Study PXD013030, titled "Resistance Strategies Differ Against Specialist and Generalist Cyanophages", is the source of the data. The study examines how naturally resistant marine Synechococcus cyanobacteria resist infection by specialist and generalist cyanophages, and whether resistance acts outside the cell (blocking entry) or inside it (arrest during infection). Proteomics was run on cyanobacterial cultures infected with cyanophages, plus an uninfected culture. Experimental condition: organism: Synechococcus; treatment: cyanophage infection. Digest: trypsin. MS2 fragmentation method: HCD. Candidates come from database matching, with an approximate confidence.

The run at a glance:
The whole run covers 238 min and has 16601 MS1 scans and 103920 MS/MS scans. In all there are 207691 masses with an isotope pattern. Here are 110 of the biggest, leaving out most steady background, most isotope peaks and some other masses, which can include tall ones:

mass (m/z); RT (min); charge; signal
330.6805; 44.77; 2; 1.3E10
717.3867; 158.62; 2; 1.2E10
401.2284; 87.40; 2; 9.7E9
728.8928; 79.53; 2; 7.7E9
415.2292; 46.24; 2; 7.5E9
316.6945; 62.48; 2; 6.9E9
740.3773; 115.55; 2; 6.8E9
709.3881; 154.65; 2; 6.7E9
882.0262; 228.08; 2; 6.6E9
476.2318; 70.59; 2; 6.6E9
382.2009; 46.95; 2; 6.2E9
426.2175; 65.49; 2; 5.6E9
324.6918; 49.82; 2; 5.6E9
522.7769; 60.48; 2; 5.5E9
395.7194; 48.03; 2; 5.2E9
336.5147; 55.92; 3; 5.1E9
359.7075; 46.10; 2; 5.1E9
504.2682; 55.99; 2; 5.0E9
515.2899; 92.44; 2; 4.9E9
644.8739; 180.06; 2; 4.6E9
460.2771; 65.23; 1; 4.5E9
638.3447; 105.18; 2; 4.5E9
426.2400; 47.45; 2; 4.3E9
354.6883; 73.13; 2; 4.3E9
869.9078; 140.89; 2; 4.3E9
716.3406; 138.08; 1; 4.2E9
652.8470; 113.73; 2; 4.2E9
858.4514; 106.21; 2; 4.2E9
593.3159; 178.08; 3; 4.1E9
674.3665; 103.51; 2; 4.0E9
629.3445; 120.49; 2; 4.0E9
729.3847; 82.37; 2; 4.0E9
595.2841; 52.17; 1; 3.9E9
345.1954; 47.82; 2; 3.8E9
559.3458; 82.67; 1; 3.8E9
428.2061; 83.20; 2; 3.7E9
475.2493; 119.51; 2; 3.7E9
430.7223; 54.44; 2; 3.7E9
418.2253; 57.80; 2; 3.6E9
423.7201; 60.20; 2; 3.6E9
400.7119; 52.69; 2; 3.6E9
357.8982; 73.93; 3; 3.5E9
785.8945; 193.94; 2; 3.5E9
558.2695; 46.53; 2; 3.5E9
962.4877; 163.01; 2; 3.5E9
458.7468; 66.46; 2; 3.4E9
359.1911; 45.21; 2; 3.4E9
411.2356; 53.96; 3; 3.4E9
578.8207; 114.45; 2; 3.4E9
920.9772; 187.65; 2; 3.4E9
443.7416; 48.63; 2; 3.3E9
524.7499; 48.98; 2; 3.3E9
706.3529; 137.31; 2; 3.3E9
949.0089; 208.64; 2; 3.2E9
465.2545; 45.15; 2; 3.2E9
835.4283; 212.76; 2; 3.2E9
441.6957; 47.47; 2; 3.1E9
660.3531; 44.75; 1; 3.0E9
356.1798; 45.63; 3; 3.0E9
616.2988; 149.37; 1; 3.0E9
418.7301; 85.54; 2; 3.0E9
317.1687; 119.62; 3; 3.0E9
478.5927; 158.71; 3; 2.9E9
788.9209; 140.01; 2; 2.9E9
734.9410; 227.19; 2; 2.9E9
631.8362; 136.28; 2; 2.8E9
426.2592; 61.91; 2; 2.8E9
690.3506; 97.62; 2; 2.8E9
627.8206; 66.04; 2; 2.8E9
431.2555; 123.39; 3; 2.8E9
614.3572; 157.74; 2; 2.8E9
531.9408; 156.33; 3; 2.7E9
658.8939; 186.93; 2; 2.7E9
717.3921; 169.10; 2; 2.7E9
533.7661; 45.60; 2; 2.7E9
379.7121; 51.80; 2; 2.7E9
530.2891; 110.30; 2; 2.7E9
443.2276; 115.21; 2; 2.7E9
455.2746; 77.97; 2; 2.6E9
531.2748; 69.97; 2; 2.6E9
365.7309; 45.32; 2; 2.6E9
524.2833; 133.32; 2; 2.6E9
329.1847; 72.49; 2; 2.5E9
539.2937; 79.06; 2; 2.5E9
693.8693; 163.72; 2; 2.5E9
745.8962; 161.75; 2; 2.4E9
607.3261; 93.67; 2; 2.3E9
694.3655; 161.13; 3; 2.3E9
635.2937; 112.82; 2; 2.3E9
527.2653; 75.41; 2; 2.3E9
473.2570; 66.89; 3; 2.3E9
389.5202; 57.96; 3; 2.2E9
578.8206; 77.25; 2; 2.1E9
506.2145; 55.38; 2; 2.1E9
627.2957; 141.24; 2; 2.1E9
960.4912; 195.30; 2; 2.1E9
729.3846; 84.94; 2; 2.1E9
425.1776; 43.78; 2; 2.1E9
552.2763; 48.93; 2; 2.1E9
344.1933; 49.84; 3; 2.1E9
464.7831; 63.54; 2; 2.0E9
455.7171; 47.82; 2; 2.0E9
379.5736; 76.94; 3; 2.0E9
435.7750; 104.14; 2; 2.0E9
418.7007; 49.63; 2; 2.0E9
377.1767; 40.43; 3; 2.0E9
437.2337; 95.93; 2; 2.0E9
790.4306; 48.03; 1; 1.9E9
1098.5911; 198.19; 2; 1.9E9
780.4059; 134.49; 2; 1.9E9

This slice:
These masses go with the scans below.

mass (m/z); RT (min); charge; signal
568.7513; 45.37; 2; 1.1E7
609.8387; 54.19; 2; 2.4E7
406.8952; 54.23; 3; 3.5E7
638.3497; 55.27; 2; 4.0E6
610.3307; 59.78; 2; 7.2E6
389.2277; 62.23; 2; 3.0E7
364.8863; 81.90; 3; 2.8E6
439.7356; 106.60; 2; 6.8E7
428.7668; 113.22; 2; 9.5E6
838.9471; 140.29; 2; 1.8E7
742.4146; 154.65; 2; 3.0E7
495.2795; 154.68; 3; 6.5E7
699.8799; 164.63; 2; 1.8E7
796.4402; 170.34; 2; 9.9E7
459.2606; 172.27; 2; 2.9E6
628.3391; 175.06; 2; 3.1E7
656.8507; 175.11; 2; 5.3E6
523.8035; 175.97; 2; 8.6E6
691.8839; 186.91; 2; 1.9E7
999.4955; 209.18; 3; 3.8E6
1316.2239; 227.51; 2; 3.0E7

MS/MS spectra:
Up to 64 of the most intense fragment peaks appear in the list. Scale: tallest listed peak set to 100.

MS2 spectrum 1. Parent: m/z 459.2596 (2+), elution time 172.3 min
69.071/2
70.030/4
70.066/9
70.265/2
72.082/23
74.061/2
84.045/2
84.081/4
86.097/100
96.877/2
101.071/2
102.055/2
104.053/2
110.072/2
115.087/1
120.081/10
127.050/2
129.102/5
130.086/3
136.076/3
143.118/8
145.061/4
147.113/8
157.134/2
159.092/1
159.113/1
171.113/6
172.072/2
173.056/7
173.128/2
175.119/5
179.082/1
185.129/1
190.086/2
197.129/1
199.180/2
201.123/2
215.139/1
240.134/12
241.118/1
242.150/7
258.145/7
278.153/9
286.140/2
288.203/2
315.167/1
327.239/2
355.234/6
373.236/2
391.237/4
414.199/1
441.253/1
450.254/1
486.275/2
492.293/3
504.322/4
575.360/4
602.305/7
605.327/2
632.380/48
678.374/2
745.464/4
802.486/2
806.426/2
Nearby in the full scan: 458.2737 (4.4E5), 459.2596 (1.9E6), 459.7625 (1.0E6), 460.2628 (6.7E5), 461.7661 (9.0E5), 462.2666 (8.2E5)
What it could be:
1) N[Deamidated]GIGALLMK [confident, 99%]
Explained peaks:
mz,ion
147.11,y(1)
278.15,y(2)
391.24,y(3)
504.32,y(4)
575.36,y(5)
632.38,y(6)
745.46,y(7)
373.24,y(7) 2+
802.49,y(8)
173.06,b(2)
286.14,b(3)
414.20,b(5)
129.10,y(1)-H2O
130.09,y(1)-NH3
145.06,a(2)
258.15,a(3)
450.25,parent-H2O 2+
143.12,int. GI-CO
157.13,int. AL-CO
171.11,int. GI
185.13,int. AL
242.15,int. IGA
355.23,int. IGAL
84.08,imm. K-NH3
86.10,imm. L/I
104.05,imm. M

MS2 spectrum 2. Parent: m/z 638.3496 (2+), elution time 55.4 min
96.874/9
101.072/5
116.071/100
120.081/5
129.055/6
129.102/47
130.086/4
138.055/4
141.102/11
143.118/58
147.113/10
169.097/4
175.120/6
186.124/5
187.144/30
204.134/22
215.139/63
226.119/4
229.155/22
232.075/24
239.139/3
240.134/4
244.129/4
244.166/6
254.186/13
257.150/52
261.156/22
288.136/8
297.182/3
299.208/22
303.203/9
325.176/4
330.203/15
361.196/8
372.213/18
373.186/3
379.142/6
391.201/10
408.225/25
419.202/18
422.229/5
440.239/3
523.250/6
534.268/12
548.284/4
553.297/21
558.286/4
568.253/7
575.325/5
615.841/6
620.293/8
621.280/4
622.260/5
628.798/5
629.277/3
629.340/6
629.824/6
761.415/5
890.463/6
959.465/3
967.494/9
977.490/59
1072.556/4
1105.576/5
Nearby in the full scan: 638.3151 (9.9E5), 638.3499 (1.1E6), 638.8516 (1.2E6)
What it could be:
1) [Carbamidomethyl]-LKSENSGSLVGK [leaning, 80%]
Explained peaks:
mz,ion
147.11,y(1)
204.13,y(2)
303.20,y(3)
761.42,y(8)
890.46,y(9)
977.49,y(10)
1105.58,y(11)
553.30,y(11) 2+
299.21,b(2)
1072.56,b(10)
129.10,y(1)-H2O
130.09,y(1)-NH3
186.12,y(2)-H2O
143.12,a(1)
629.34,parent-H2O 2+

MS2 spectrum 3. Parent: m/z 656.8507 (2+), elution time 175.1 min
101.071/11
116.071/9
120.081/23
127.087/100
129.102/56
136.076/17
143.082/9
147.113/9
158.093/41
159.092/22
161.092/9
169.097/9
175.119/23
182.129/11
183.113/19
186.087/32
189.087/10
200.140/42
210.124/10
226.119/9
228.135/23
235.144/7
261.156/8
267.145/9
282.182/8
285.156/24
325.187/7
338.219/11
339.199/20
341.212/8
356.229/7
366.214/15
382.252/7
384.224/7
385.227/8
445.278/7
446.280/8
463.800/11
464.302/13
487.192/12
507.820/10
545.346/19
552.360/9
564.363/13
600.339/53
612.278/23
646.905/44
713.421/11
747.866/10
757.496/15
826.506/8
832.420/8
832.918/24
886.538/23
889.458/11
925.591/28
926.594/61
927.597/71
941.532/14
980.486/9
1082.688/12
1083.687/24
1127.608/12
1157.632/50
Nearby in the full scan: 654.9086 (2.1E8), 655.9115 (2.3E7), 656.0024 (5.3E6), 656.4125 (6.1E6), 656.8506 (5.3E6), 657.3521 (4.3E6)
What it could be:
1) [Carbamidomethyl]-GAWDLIPQVEK [leaning, 65%]
Explained peaks:
mz,ion
147.11,y(1)
600.34,y(5)
713.42,y(6)
826.51,y(7)
941.53,y(8)
1127.61,y(9)
186.09,b(2)
487.19,b(4)
129.10,y(1)-H2O
158.09,a(2)
101.07,imm. Q
159.09,imm. W

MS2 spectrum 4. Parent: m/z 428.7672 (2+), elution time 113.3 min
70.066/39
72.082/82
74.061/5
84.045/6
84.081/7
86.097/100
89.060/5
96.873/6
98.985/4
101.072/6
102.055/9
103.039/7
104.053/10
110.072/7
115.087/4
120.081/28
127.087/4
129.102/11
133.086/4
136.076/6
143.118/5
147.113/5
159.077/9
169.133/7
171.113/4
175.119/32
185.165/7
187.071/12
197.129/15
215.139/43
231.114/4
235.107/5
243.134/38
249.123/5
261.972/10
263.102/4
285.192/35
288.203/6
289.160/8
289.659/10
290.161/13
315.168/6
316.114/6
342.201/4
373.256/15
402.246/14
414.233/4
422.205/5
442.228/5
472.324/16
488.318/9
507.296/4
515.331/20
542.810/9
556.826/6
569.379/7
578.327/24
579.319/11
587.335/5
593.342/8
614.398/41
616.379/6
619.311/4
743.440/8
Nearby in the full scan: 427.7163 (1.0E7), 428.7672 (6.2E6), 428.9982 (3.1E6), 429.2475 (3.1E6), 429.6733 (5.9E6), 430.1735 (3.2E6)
What it could be:
1) LEVLLNR [confident, 99%]
Explained peaks:
mz,ion
175.12,y(1)
289.16,y(2)
402.25,y(3)
515.33,y(4)
614.40,y(5)
743.44,y(6)
243.13,b(2)
342.20,b(3)
215.14,a(2)
72.08,imm. V
84.05,imm. E-H2O
86.10,imm. L/I
102.06,imm. E

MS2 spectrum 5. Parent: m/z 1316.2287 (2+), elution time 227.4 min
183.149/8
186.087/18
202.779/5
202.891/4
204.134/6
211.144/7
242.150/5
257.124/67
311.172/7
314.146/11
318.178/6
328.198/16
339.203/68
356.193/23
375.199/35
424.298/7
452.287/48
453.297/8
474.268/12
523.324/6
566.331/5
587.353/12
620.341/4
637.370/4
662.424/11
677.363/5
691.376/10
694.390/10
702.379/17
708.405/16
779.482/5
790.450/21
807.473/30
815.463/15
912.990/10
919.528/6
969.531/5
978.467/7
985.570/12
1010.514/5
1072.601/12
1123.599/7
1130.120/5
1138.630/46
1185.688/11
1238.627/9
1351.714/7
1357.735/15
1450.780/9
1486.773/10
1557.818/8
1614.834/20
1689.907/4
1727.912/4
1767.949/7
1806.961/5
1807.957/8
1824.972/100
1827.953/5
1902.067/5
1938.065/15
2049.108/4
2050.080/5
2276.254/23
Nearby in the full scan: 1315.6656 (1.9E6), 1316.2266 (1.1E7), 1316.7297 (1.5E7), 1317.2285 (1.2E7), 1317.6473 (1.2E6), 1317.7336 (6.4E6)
What it could be: unknown

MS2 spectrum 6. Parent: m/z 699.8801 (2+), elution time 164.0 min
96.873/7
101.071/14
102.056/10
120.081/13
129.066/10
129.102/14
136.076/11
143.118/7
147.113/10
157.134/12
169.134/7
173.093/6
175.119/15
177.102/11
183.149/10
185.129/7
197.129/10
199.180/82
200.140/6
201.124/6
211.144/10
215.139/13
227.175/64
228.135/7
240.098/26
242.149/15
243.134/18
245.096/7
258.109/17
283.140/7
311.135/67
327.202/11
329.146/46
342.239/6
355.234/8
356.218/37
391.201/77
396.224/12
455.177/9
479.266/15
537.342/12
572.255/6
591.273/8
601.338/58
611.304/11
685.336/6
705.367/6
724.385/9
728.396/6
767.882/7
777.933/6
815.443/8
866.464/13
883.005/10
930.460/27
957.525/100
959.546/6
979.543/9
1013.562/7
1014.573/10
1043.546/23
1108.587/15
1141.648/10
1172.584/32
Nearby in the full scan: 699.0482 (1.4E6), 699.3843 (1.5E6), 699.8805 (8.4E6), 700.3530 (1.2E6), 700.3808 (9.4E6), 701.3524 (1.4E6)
What it could be:
1) ILEIDDVPLPM[Oxidation]K [confident, 99%]
Explained peaks:
mz,ion
147.11,y(1)
391.20,y(3)
601.34,y(5)
930.46,y(8)
1043.55,y(9)
1172.58,y(10)
227.18,b(2)
356.22,b(3)
129.10,y(1)-H2O
327.20,y(3)-CH4SO
537.34,y(5)-CH4SO
866.46,y(8)-CH4SO
979.54,y(9)-CH4SO
1108.59,y(10)-CH4SO
199.18,a(2)
102.06,imm. E

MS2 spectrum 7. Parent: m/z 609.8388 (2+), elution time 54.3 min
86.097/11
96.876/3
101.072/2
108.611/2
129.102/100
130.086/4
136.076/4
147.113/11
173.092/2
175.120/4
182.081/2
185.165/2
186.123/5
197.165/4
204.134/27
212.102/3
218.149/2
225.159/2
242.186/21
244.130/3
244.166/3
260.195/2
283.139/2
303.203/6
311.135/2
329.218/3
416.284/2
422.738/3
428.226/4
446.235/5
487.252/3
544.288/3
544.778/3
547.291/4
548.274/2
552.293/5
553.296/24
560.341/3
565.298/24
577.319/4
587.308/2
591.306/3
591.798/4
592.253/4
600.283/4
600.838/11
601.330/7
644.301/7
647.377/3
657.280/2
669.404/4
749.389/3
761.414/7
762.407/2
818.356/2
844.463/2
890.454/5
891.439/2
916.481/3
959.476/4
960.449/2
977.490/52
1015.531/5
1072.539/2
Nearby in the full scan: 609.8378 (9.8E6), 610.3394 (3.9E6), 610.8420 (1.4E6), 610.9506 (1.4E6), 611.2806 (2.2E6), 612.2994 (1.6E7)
What it could be:
1) LKSENSGSLVGK [confident, 99%]
Explained peaks:
mz,ion
147.11,y(1)
204.13,y(2)
303.20,y(3)
416.28,y(4)
560.34,y(6)
647.38,y(7)
761.41,y(8)
890.45,y(9)
977.49,y(10)
553.30,y(11) 2+
242.19,b(2)
329.22,b(3)
916.48,b(9)
1015.53,b(10)
129.10,y(1)-H2O
130.09,y(1)-NH3
186.12,y(2)-H2O
959.48,y(10)-H2O
544.29,y(11)-H2O 2+
544.78,y(11)-NH3 2+
225.16,b(2)-NH3
600.84,parent-H2O 2+
601.33,parent-NH3 2+
86.10,imm. L/I

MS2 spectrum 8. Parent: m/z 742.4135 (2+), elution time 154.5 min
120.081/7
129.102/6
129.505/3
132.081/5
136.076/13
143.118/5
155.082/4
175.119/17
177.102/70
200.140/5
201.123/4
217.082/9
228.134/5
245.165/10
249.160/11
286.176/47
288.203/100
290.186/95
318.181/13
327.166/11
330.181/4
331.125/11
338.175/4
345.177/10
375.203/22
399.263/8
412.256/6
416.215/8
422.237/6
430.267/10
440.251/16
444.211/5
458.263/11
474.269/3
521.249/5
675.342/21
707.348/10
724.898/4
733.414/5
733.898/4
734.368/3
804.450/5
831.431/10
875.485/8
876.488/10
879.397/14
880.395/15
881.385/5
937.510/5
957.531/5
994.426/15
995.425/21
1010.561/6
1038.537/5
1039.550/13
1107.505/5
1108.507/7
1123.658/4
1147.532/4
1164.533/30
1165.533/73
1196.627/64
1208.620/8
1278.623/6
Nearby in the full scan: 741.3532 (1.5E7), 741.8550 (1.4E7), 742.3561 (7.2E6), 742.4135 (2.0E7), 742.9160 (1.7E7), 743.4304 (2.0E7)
What it could be:
1) GREALGLLAEADLR [fairly confident, 90%]
Explained peaks:
mz,ion
175.12,y(1)
288.20,y(2)
474.27,y(4)
957.53,y(9)
1010.56,b(10)
1196.63,b(12)
733.41,parent-H2O 2+
733.90,parent-NH3 2+

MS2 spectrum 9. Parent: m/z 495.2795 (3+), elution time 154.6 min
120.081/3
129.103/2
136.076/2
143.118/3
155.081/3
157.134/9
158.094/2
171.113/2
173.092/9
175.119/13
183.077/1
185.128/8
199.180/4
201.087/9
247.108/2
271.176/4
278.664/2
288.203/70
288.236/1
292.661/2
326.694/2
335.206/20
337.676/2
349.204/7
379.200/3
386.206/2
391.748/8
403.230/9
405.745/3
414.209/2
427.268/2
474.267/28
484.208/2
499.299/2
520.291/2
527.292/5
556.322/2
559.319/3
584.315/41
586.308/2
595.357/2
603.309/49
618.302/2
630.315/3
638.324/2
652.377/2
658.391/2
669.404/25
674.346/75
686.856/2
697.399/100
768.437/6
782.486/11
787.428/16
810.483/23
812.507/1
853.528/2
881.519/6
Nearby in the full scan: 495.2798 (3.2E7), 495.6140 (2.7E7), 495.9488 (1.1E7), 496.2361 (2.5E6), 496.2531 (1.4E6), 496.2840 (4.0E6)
Same neutral mass as scan 8, in a different charge state and at about the same time. Recurring here: that scan's y(1), y(2) and y(4).
What it could be:
1) GREALGLLAEADLR [confident, 99%]
Explained peaks:
mz,ion
175.12,y(1)
288.20,y(2)
403.23,y(3)
474.27,y(4)
603.31,y(5)
674.35,y(6)
337.68,y(6) 2+
787.43,y(7)
414.21,b(4)
527.29,b(5)
584.32,b(6)
292.66,b(6) 2+
697.40,b(7)
349.20,b(7) 2+
810.48,b(8)
405.75,b(8) 2+
881.52,b(9)
158.09,y(1)-NH3
271.18,y(2)-NH3
386.21,y(3)-NH3
499.30,a(5)
556.32,a(6)
669.40,a(7)
782.49,a(8)
853.53,a(9)
143.12,int. LG-CO
157.13,int. AL-CO
171.11,int. LG
173.09,int. EA-CO
183.08,int. EA-H2O
185.13,int. AL
201.09,int. EA

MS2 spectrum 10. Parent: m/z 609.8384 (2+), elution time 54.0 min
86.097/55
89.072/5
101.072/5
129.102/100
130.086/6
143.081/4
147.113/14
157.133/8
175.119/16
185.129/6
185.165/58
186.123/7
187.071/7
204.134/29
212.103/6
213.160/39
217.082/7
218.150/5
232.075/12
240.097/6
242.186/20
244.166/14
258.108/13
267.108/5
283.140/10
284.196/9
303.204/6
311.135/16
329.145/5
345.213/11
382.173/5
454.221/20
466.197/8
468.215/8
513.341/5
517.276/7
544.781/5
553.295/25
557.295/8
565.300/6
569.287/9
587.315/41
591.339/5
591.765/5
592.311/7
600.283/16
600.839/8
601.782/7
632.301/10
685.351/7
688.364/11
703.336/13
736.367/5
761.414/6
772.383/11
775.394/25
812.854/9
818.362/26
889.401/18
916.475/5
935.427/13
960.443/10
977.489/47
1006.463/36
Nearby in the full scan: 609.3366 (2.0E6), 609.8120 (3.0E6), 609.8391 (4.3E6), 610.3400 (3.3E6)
Same precursor as scan 7 and at about the same time. Recurring here: scan 7's b(2), b(9), y(1), y(2), y(3), y(8), y(10) and y(11) 2+.
What it could be:
1) LKSENSGSLVGK [confident, 99%]
Explained peaks:
mz,ion
147.11,y(1)
204.13,y(2)
303.20,y(3)
761.41,y(8)
977.49,y(10)
553.30,y(11) 2+
242.19,b(2)
916.48,b(9)
129.10,y(1)-H2O
130.09,y(1)-NH3
186.12,y(2)-H2O
544.78,y(11)-NH3 2+
86.10,imm. L/I

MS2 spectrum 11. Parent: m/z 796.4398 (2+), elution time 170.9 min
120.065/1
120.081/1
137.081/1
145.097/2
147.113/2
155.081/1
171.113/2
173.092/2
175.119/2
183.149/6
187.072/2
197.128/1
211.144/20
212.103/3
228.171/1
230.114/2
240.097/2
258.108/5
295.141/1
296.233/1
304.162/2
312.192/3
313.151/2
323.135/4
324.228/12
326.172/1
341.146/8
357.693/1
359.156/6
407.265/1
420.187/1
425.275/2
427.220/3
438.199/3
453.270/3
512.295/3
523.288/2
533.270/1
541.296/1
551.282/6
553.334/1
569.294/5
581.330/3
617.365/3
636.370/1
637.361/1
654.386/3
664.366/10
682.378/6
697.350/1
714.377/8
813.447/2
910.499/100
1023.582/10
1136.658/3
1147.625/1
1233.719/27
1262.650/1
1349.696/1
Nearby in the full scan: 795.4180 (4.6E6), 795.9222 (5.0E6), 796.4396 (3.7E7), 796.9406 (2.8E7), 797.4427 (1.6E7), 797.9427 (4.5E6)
What it could be:
1) EGATPLIPVPAIEER [confident, 99%]
Explained peaks:
mz,ion
175.12,y(1)
304.16,y(2)
714.38,y(6)
813.45,y(7)
910.50,y(8)
1023.58,y(9)
512.30,y(9) 2+
1136.66,y(10)
1233.72,y(11)
617.37,y(11) 2+
187.07,b(2)
258.11,b(3)
359.16,b(4)
569.29,b(6)
682.38,b(7)
697.35,y(6)-NH3
240.10,b(3)-H2O
341.15,b(4)-H2O
438.20,b(5)-H2O
551.28,b(6)-H2O
664.37,b(7)-H2O
230.11,a(3)
541.30,a(6)
654.39,a(7)
145.10,int. AT-CO
155.08,int. AT-H2O
173.09,int. AT
183.15,int. PL-CO
197.13,int. PV
211.14,int. PL
312.19,int. TPL
324.23,int. PLI
407.27,int. IPVP
425.28,int. TPLI

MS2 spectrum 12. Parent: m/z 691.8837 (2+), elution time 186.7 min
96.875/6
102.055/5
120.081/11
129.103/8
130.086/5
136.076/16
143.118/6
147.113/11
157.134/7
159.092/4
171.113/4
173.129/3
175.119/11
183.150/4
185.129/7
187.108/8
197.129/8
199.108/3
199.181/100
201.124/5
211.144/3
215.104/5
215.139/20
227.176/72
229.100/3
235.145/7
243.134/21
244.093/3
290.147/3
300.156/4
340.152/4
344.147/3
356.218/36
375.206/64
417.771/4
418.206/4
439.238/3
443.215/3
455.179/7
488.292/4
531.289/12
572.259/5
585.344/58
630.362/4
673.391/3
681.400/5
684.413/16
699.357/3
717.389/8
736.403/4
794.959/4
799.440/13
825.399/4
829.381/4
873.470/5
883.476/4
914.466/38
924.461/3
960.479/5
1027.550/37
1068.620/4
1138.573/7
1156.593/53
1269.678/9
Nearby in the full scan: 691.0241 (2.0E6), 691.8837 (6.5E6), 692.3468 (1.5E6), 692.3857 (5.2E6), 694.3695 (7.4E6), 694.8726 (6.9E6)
Compared with scan 6, this peptide measures about 15.99 Da lighter. The peaks in common include that scan's b(2), b(3) and y(1). Moved by the same mass: that scan's y(3) to 375.21, y(5) to 585.34, y(8) to 914.47, y(9) to 1027.55, y(10) to 1156.59.
What it could be:
1) ILEIDDVPLPMK [confident, 99%]
Explained peaks:
mz,ion
147.11,y(1)
375.21,y(3)
488.29,y(4)
585.34,y(5)
684.41,y(6)
799.44,y(7)
914.47,y(8)
1027.55,y(9)
1156.59,y(10)
1269.68,y(11)
227.18,b(2)
356.22,b(3)
699.36,b(6)
129.10,y(1)-H2O
130.09,y(1)-NH3
1138.57,y(10)-H2O
199.18,a(2)
183.15,int. PL-CO
187.11,int. DV-CO
197.13,int. VP
211.14,int. PL
215.10,int. DV
215.14,int. LE-CO
229.10,int. PM
243.13,int. LE
344.15,int. IDD
439.24,int. PLPM
443.22,int. IDDV
102.06,imm. E

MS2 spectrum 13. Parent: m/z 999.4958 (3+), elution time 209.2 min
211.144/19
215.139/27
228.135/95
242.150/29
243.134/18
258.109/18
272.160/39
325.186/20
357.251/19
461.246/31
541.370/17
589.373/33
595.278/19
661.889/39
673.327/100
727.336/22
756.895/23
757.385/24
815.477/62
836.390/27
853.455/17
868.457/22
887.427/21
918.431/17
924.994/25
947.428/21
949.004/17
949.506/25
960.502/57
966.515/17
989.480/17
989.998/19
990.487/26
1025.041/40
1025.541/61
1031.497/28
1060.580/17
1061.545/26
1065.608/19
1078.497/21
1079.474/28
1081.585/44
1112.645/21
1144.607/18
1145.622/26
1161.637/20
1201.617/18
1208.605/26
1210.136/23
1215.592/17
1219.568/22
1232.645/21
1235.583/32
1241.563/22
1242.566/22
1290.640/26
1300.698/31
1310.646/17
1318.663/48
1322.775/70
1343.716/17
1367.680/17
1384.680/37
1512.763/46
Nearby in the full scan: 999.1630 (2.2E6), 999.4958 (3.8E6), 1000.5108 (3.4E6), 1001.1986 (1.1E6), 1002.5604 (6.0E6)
What it could be:
1) LNMGC[Carbamidomethyl]EQLEALEQGDLQHLPEPVFVK isolated at M+2 [fairly confident, 90%]
Explained peaks:
mz,ion
589.37,y(5)
815.48,y(7)
1065.61,y(9)
868.46,y(15) 2+
924.99,y(16) 2+
960.50,y(17) 2+
1025.04,y(18) 2+
1081.59,y(19) 2+
1145.62,y(20) 2+
1210.14,y(21) 2+
1318.66,y(23) 2+
228.14,b(2)
1201.62,y(21)-NH3 2+
1241.56,b(11)-H2O
1242.57,b(11)-NH3
1025.54,y(18) 2+ isotope

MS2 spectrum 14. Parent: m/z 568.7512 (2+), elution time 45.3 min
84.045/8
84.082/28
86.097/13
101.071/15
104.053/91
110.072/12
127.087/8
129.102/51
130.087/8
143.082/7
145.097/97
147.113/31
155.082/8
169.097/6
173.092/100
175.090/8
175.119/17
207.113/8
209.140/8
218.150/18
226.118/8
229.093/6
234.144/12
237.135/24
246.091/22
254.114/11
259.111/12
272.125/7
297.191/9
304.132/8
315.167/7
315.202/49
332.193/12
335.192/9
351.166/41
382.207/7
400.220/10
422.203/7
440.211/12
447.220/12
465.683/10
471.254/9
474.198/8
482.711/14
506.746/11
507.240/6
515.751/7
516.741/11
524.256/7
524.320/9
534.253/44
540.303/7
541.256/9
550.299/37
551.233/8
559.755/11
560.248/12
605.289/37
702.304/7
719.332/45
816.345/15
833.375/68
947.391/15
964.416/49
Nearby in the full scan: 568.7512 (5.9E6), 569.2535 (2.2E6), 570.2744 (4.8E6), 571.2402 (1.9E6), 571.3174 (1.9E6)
What it could be:
1) TAMNNASDNAK [confident, 99%]
Explained peaks:
mz,ion
147.11,y(1)
218.15,y(2)
332.19,y(3)
447.22,y(4)
534.25,y(5)
605.29,y(6)
719.33,y(7)
833.38,y(8)
964.42,y(9)
482.71,y(9) 2+
173.09,b(2)
304.13,b(3)
129.10,y(1)-H2O
130.09,y(1)-NH3
315.17,y(3)-NH3
702.30,y(7)-NH3
351.17,y(7)-H2O 2+
816.35,y(8)-NH3
947.39,y(9)-NH3
474.20,y(9)-NH3 2+
155.08,b(2)-H2O
145.10,a(2)
229.09,int. NN
246.09,int. MN
84.08,imm. K-NH3
104.05,imm. M

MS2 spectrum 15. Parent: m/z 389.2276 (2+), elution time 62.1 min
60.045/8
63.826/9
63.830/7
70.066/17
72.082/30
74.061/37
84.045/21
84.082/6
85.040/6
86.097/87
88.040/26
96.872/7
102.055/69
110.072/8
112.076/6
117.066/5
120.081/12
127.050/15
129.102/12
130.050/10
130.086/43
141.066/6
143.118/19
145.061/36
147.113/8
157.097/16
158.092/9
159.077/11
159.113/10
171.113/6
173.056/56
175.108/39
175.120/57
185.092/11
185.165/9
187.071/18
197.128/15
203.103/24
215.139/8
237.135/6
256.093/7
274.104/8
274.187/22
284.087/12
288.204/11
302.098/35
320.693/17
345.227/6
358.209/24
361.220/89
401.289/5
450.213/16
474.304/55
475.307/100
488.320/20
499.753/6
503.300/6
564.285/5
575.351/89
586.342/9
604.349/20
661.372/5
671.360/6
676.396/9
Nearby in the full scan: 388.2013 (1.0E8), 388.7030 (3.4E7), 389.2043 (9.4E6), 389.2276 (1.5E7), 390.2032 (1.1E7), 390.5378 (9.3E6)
What it could be:
1) TTSSILR [confident, 99%]
Explained peaks:
mz,ion
175.12,y(1)
288.20,y(2)
401.29,y(3)
488.32,y(4)
575.35,y(5)
676.40,y(6)
203.10,b(2)
158.09,y(1)-NH3
185.09,b(2)-H2O
74.06,a(1)
175.11,a(2)
60.05,imm. S
86.10,imm. L/I

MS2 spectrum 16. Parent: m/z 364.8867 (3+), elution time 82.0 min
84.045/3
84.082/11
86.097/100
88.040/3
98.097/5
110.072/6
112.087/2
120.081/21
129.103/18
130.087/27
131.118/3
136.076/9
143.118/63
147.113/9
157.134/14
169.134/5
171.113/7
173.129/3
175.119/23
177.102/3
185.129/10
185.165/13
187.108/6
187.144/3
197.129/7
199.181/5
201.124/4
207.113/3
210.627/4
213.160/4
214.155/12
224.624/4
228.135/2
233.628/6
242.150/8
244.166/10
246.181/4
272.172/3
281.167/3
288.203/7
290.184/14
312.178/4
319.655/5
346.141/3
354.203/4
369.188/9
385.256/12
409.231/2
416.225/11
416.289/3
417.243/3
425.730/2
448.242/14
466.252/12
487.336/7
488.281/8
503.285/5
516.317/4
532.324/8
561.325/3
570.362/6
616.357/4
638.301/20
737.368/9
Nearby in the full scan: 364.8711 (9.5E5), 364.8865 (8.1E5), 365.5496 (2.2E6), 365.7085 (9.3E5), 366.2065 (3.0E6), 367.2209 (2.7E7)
What it could be:
1) RPGHIFPLR [confident, 99%]
Explained peaks:
mz,ion
175.12,y(1)
288.20,y(2)
385.26,y(3)
532.32,y(4)
448.24,b(4)
224.62,b(4) 2+
561.33,b(5)
281.17,b(5) 2+
86.10,imm. L/I
110.07,imm. H
112.09,imm. R-NH3
120.08,imm. F

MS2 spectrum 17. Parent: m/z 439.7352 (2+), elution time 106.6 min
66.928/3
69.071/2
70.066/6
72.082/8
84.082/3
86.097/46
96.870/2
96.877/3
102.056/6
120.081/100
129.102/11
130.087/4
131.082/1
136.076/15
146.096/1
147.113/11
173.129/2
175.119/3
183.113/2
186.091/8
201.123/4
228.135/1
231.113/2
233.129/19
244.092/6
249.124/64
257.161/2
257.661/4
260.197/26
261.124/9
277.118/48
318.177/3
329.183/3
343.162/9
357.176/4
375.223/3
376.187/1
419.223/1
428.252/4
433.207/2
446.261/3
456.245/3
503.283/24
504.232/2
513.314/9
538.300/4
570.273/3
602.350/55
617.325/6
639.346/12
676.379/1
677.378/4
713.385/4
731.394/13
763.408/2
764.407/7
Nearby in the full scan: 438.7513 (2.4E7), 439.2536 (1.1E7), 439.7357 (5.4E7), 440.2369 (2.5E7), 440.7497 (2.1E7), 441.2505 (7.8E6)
What it could be:
1) FEVGADLK [confident, 99%]
Explained peaks:
mz,ion
147.11,y(1)
260.20,y(2)
375.22,y(3)
446.26,y(4)
503.28,y(5)
602.35,y(6)
731.39,y(7)
277.12,b(2)
376.19,b(3)
433.21,b(4)
129.10,y(1)-H2O
130.09,y(1)-NH3
428.25,y(4)-H2O
713.39,y(7)-H2O
249.12,a(2)
228.14,int. VGA
244.09,int. GAD
343.16,int. VGAD
357.18,int. EVGA
72.08,imm. V
84.08,imm. K-NH3
86.10,imm. L/I
102.06,imm. E
120.08,imm. F

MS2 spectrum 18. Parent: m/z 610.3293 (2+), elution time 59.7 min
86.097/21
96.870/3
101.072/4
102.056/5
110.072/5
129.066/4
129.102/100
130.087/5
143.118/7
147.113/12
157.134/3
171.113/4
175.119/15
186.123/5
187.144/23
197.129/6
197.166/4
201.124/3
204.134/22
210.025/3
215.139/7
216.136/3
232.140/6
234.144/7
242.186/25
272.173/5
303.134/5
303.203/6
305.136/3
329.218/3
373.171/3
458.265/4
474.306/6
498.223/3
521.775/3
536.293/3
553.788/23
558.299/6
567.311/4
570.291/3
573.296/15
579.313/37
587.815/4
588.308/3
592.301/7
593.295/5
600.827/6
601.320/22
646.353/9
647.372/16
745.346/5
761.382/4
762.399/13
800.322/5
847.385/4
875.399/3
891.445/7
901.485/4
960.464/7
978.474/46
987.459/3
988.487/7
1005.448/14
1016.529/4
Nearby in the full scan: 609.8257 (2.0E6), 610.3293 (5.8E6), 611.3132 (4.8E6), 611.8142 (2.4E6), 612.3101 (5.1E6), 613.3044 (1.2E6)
Against scan 7, this peptide measures about 0.98 Da heavier. Shared peaks include that scan's b(2), b(3), y(1), y(2), y(3) and y(7). Moved by the same mass, divided by the ion's charge: that scan's b(10) to 1016.53, y(8) to 762.40, y(9) to 891.45, y(10) to 978.47, y(11) 2+ to 553.79.
What it could be:
1) LKSEN[Deamidated]SGSLVGK [confident, 99%]
Explained peaks:
mz,ion
147.11,y(1)
204.13,y(2)
303.20,y(3)
647.37,y(7)
762.40,y(8)
891.45,y(9)
978.47,y(10)
553.79,y(11) 2+
242.19,b(2)
329.22,b(3)
458.27,b(4)
1016.53,b(10)
129.10,y(1)-H2O
130.09,y(1)-NH3
186.12,y(2)-H2O
960.46,y(10)-H2O
601.32,parent-H2O 2+
201.12,int. SL
216.14,int. KS
86.10,imm. L/I
102.06,imm. E

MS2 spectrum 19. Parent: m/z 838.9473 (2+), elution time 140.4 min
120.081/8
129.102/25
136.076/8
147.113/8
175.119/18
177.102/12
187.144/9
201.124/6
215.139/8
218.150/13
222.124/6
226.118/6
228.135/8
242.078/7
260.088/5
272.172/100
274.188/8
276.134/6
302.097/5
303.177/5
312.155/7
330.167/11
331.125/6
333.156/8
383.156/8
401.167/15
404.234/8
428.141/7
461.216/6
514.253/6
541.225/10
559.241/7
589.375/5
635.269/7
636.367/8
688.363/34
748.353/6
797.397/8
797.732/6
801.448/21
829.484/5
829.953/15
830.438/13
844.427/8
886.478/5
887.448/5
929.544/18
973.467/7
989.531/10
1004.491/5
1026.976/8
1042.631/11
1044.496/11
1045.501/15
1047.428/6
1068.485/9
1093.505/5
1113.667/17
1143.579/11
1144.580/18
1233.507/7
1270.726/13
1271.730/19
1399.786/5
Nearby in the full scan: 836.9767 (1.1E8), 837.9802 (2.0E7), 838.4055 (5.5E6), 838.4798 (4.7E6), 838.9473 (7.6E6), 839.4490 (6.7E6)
What it could be:
1) EGDYVALKLPSTEVR [fairly confident, 95%]
2) EGDVYALKLPSTEVR [doubtful, 5%]
Explained peaks for the first candidate:
mz,ion
175.12,y(1)
274.19,y(2)
688.36,y(6)
801.45,y(7)
929.54,y(8)
1042.63,y(9)
1113.67,y(10)
302.10,b(3)
635.27,b(6)
748.35,b(7)
989.53,b(9)
830.44,parent-NH3 2+
312.16,int. TEV-H2O
330.17,int. TEV
514.25,int. PSTEV
136.08,imm. Y

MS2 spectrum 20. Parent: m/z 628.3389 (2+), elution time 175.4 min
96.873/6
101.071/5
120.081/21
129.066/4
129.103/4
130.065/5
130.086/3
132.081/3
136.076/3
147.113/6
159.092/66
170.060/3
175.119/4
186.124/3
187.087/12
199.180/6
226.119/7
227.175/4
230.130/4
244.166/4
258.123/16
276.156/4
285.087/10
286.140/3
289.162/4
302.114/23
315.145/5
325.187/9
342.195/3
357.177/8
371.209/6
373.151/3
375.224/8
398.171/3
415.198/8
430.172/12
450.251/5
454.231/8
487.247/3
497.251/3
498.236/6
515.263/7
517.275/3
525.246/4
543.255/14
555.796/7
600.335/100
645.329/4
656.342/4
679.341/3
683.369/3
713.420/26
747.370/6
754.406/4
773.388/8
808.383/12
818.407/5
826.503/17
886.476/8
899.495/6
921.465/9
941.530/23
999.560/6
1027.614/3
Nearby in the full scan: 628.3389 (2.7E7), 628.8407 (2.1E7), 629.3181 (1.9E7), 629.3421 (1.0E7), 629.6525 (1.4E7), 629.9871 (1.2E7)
What it could be:
1) GAWDLIPQVEK [confident, 99%]
Explained peaks:
mz,ion
147.11,y(1)
276.16,y(2)
375.22,y(3)
600.34,y(5)
713.42,y(6)
826.50,y(7)
941.53,y(8)
129.07,b(2)
315.15,b(3)
430.17,b(4)
543.26,b(5)
656.34,b(6)
129.10,y(1)-H2O
130.09,y(1)-NH3
555.80,y(9)-NH3 2+
525.25,b(5)-H2O
101.07,a(2)
515.26,a(5)
199.18,int. LI-CO
226.12,int. PQ
227.18,int. LI
302.11,int. WD
325.19,int. PQV
357.18,int. QVE
373.15,int. AWD
415.20,int. WDL
454.23,int. PQVE
159.09,imm. W
Apparently also in the isolation window: AWLLQQIDGGR/2 at m/z 628.84, with y(1) 175.12, b(2) 258.12, y(3) 289.16, b(3) 371.21, y(5) 517.28, y(6) 645.33, y(7) 773.39, y(8) 886.48, y(9) 999.56

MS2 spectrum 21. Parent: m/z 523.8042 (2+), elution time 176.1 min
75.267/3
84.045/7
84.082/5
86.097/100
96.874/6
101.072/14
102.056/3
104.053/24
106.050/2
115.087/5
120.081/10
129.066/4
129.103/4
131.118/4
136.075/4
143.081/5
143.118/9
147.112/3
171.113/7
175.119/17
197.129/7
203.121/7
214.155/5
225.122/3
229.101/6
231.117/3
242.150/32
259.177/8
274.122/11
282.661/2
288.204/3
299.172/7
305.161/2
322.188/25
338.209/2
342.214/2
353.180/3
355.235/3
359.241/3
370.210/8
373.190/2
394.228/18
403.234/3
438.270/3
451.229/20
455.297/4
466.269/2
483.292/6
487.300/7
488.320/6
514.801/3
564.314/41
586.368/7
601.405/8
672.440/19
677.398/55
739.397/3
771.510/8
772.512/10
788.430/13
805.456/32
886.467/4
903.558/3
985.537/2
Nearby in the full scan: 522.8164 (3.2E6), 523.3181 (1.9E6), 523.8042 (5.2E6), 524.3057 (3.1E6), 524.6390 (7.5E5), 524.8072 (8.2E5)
What it could be:
1) AGLQLLEFR [confident, 99%]
Explained peaks:
mz,ion
175.12,y(1)
322.19,y(2)
451.23,y(3)
564.31,y(4)
282.66,y(4) 2+
677.40,y(5)
805.46,y(6)
403.23,y(6) 2+
129.07,b(2)
242.15,b(3)
370.21,b(4)
483.29,b(5)
305.16,y(2)-NH3
788.43,y(6)-NH3
394.23,y(6)-H2O 2+
353.18,b(4)-NH3
466.27,b(5)-NH3
101.07,a(2)
214.16,a(3)
342.21,a(4)
455.30,a(5)
514.80,parent-H2O 2+
143.12,int. GL-CO
171.11,int. GL
299.17,int. GLQ
355.24,int. LQL
84.05,imm. E-H2O
86.10,imm. L/I
102.06,imm. E
120.08,imm. F

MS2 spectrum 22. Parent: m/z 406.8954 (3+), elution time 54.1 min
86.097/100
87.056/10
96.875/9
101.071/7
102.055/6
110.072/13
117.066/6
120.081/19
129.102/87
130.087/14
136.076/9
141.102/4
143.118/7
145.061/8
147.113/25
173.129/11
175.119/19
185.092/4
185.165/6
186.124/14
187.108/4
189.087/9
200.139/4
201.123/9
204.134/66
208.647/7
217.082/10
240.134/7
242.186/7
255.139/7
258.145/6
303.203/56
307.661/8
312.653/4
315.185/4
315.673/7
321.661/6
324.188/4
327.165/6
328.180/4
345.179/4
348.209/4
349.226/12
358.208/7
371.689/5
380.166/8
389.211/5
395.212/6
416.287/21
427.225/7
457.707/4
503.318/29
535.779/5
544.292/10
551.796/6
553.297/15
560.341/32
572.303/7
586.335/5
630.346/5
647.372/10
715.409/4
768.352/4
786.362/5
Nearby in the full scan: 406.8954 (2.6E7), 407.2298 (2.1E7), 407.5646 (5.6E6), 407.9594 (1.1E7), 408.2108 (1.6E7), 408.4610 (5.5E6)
The same neutral mass as scan 7, in a different charge state and at about the same time. Shared peaks include scan 7's b(2), y(1), y(2), y(3), y(4), y(6), y(7) and y(11) 2+.
What it could be:
1) LKSENSGSLVGK [confident, 99%]
Explained peaks:
mz,ion
147.11,y(1)
204.13,y(2)
303.20,y(3)
416.29,y(4)
208.65,y(4) 2+
503.32,y(5)
560.34,y(6)
647.37,y(7)
324.19,y(7) 2+
553.30,y(11) 2+
242.19,b(2)
572.30,b(5)
129.10,y(1)-H2O
130.09,y(1)-NH3
186.12,y(2)-H2O
187.11,y(2)-NH3
630.35,y(7)-NH3
315.19,y(7)-H2O 2+
315.67,y(7)-NH3 2+
544.29,y(11)-H2O 2+
321.66,b(6)-NH3 2+
786.36,b(8)-NH3
117.07,int. SG-CO
145.06,int. SG
173.13,int. SL-CO
189.09,int. SE-CO
201.12,int. SL
217.08,int. SE
240.13,int. GSL-H2O
258.15,int. GSL
327.17,int. KSE-H2O
345.18,int. KSE
86.10,imm. L/I
87.06,imm. N
102.06,imm. E

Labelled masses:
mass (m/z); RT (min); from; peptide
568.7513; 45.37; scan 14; TAMNNASDNAK
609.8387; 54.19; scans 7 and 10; LKSENSGSLVGK
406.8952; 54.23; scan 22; LKSENSGSLVGK
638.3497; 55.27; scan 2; [Carbamidomethyl]-LKSENSGSLVGK (uncertain)
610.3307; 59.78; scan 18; LKSEN[Deamidated]SGSLVGK
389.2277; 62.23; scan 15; TTSSILR
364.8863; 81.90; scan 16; RPGHIFPLR
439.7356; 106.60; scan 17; FEVGADLK
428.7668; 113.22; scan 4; LEVLLNR
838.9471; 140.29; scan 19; EGDYVALKLPSTEVR
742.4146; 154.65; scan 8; GREALGLLAEADLR
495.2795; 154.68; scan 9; GREALGLLAEADLR
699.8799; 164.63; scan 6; ILEIDDVPLPM[Oxidation]K
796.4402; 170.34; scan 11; EGATPLIPVPAIEER
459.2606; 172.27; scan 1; N[Deamidated]GIGALLMK
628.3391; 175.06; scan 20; GAWDLIPQVEK
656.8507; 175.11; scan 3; [Carbamidomethyl]-GAWDLIPQVEK (uncertain)
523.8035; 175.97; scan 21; AGLQLLEFR
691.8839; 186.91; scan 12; ILEIDDVPLPMK
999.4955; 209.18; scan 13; LNMGC[Carbamidomethyl]EQLEALEQGDLQHLPEPVFVK isolated at M+2
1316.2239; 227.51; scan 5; not assigned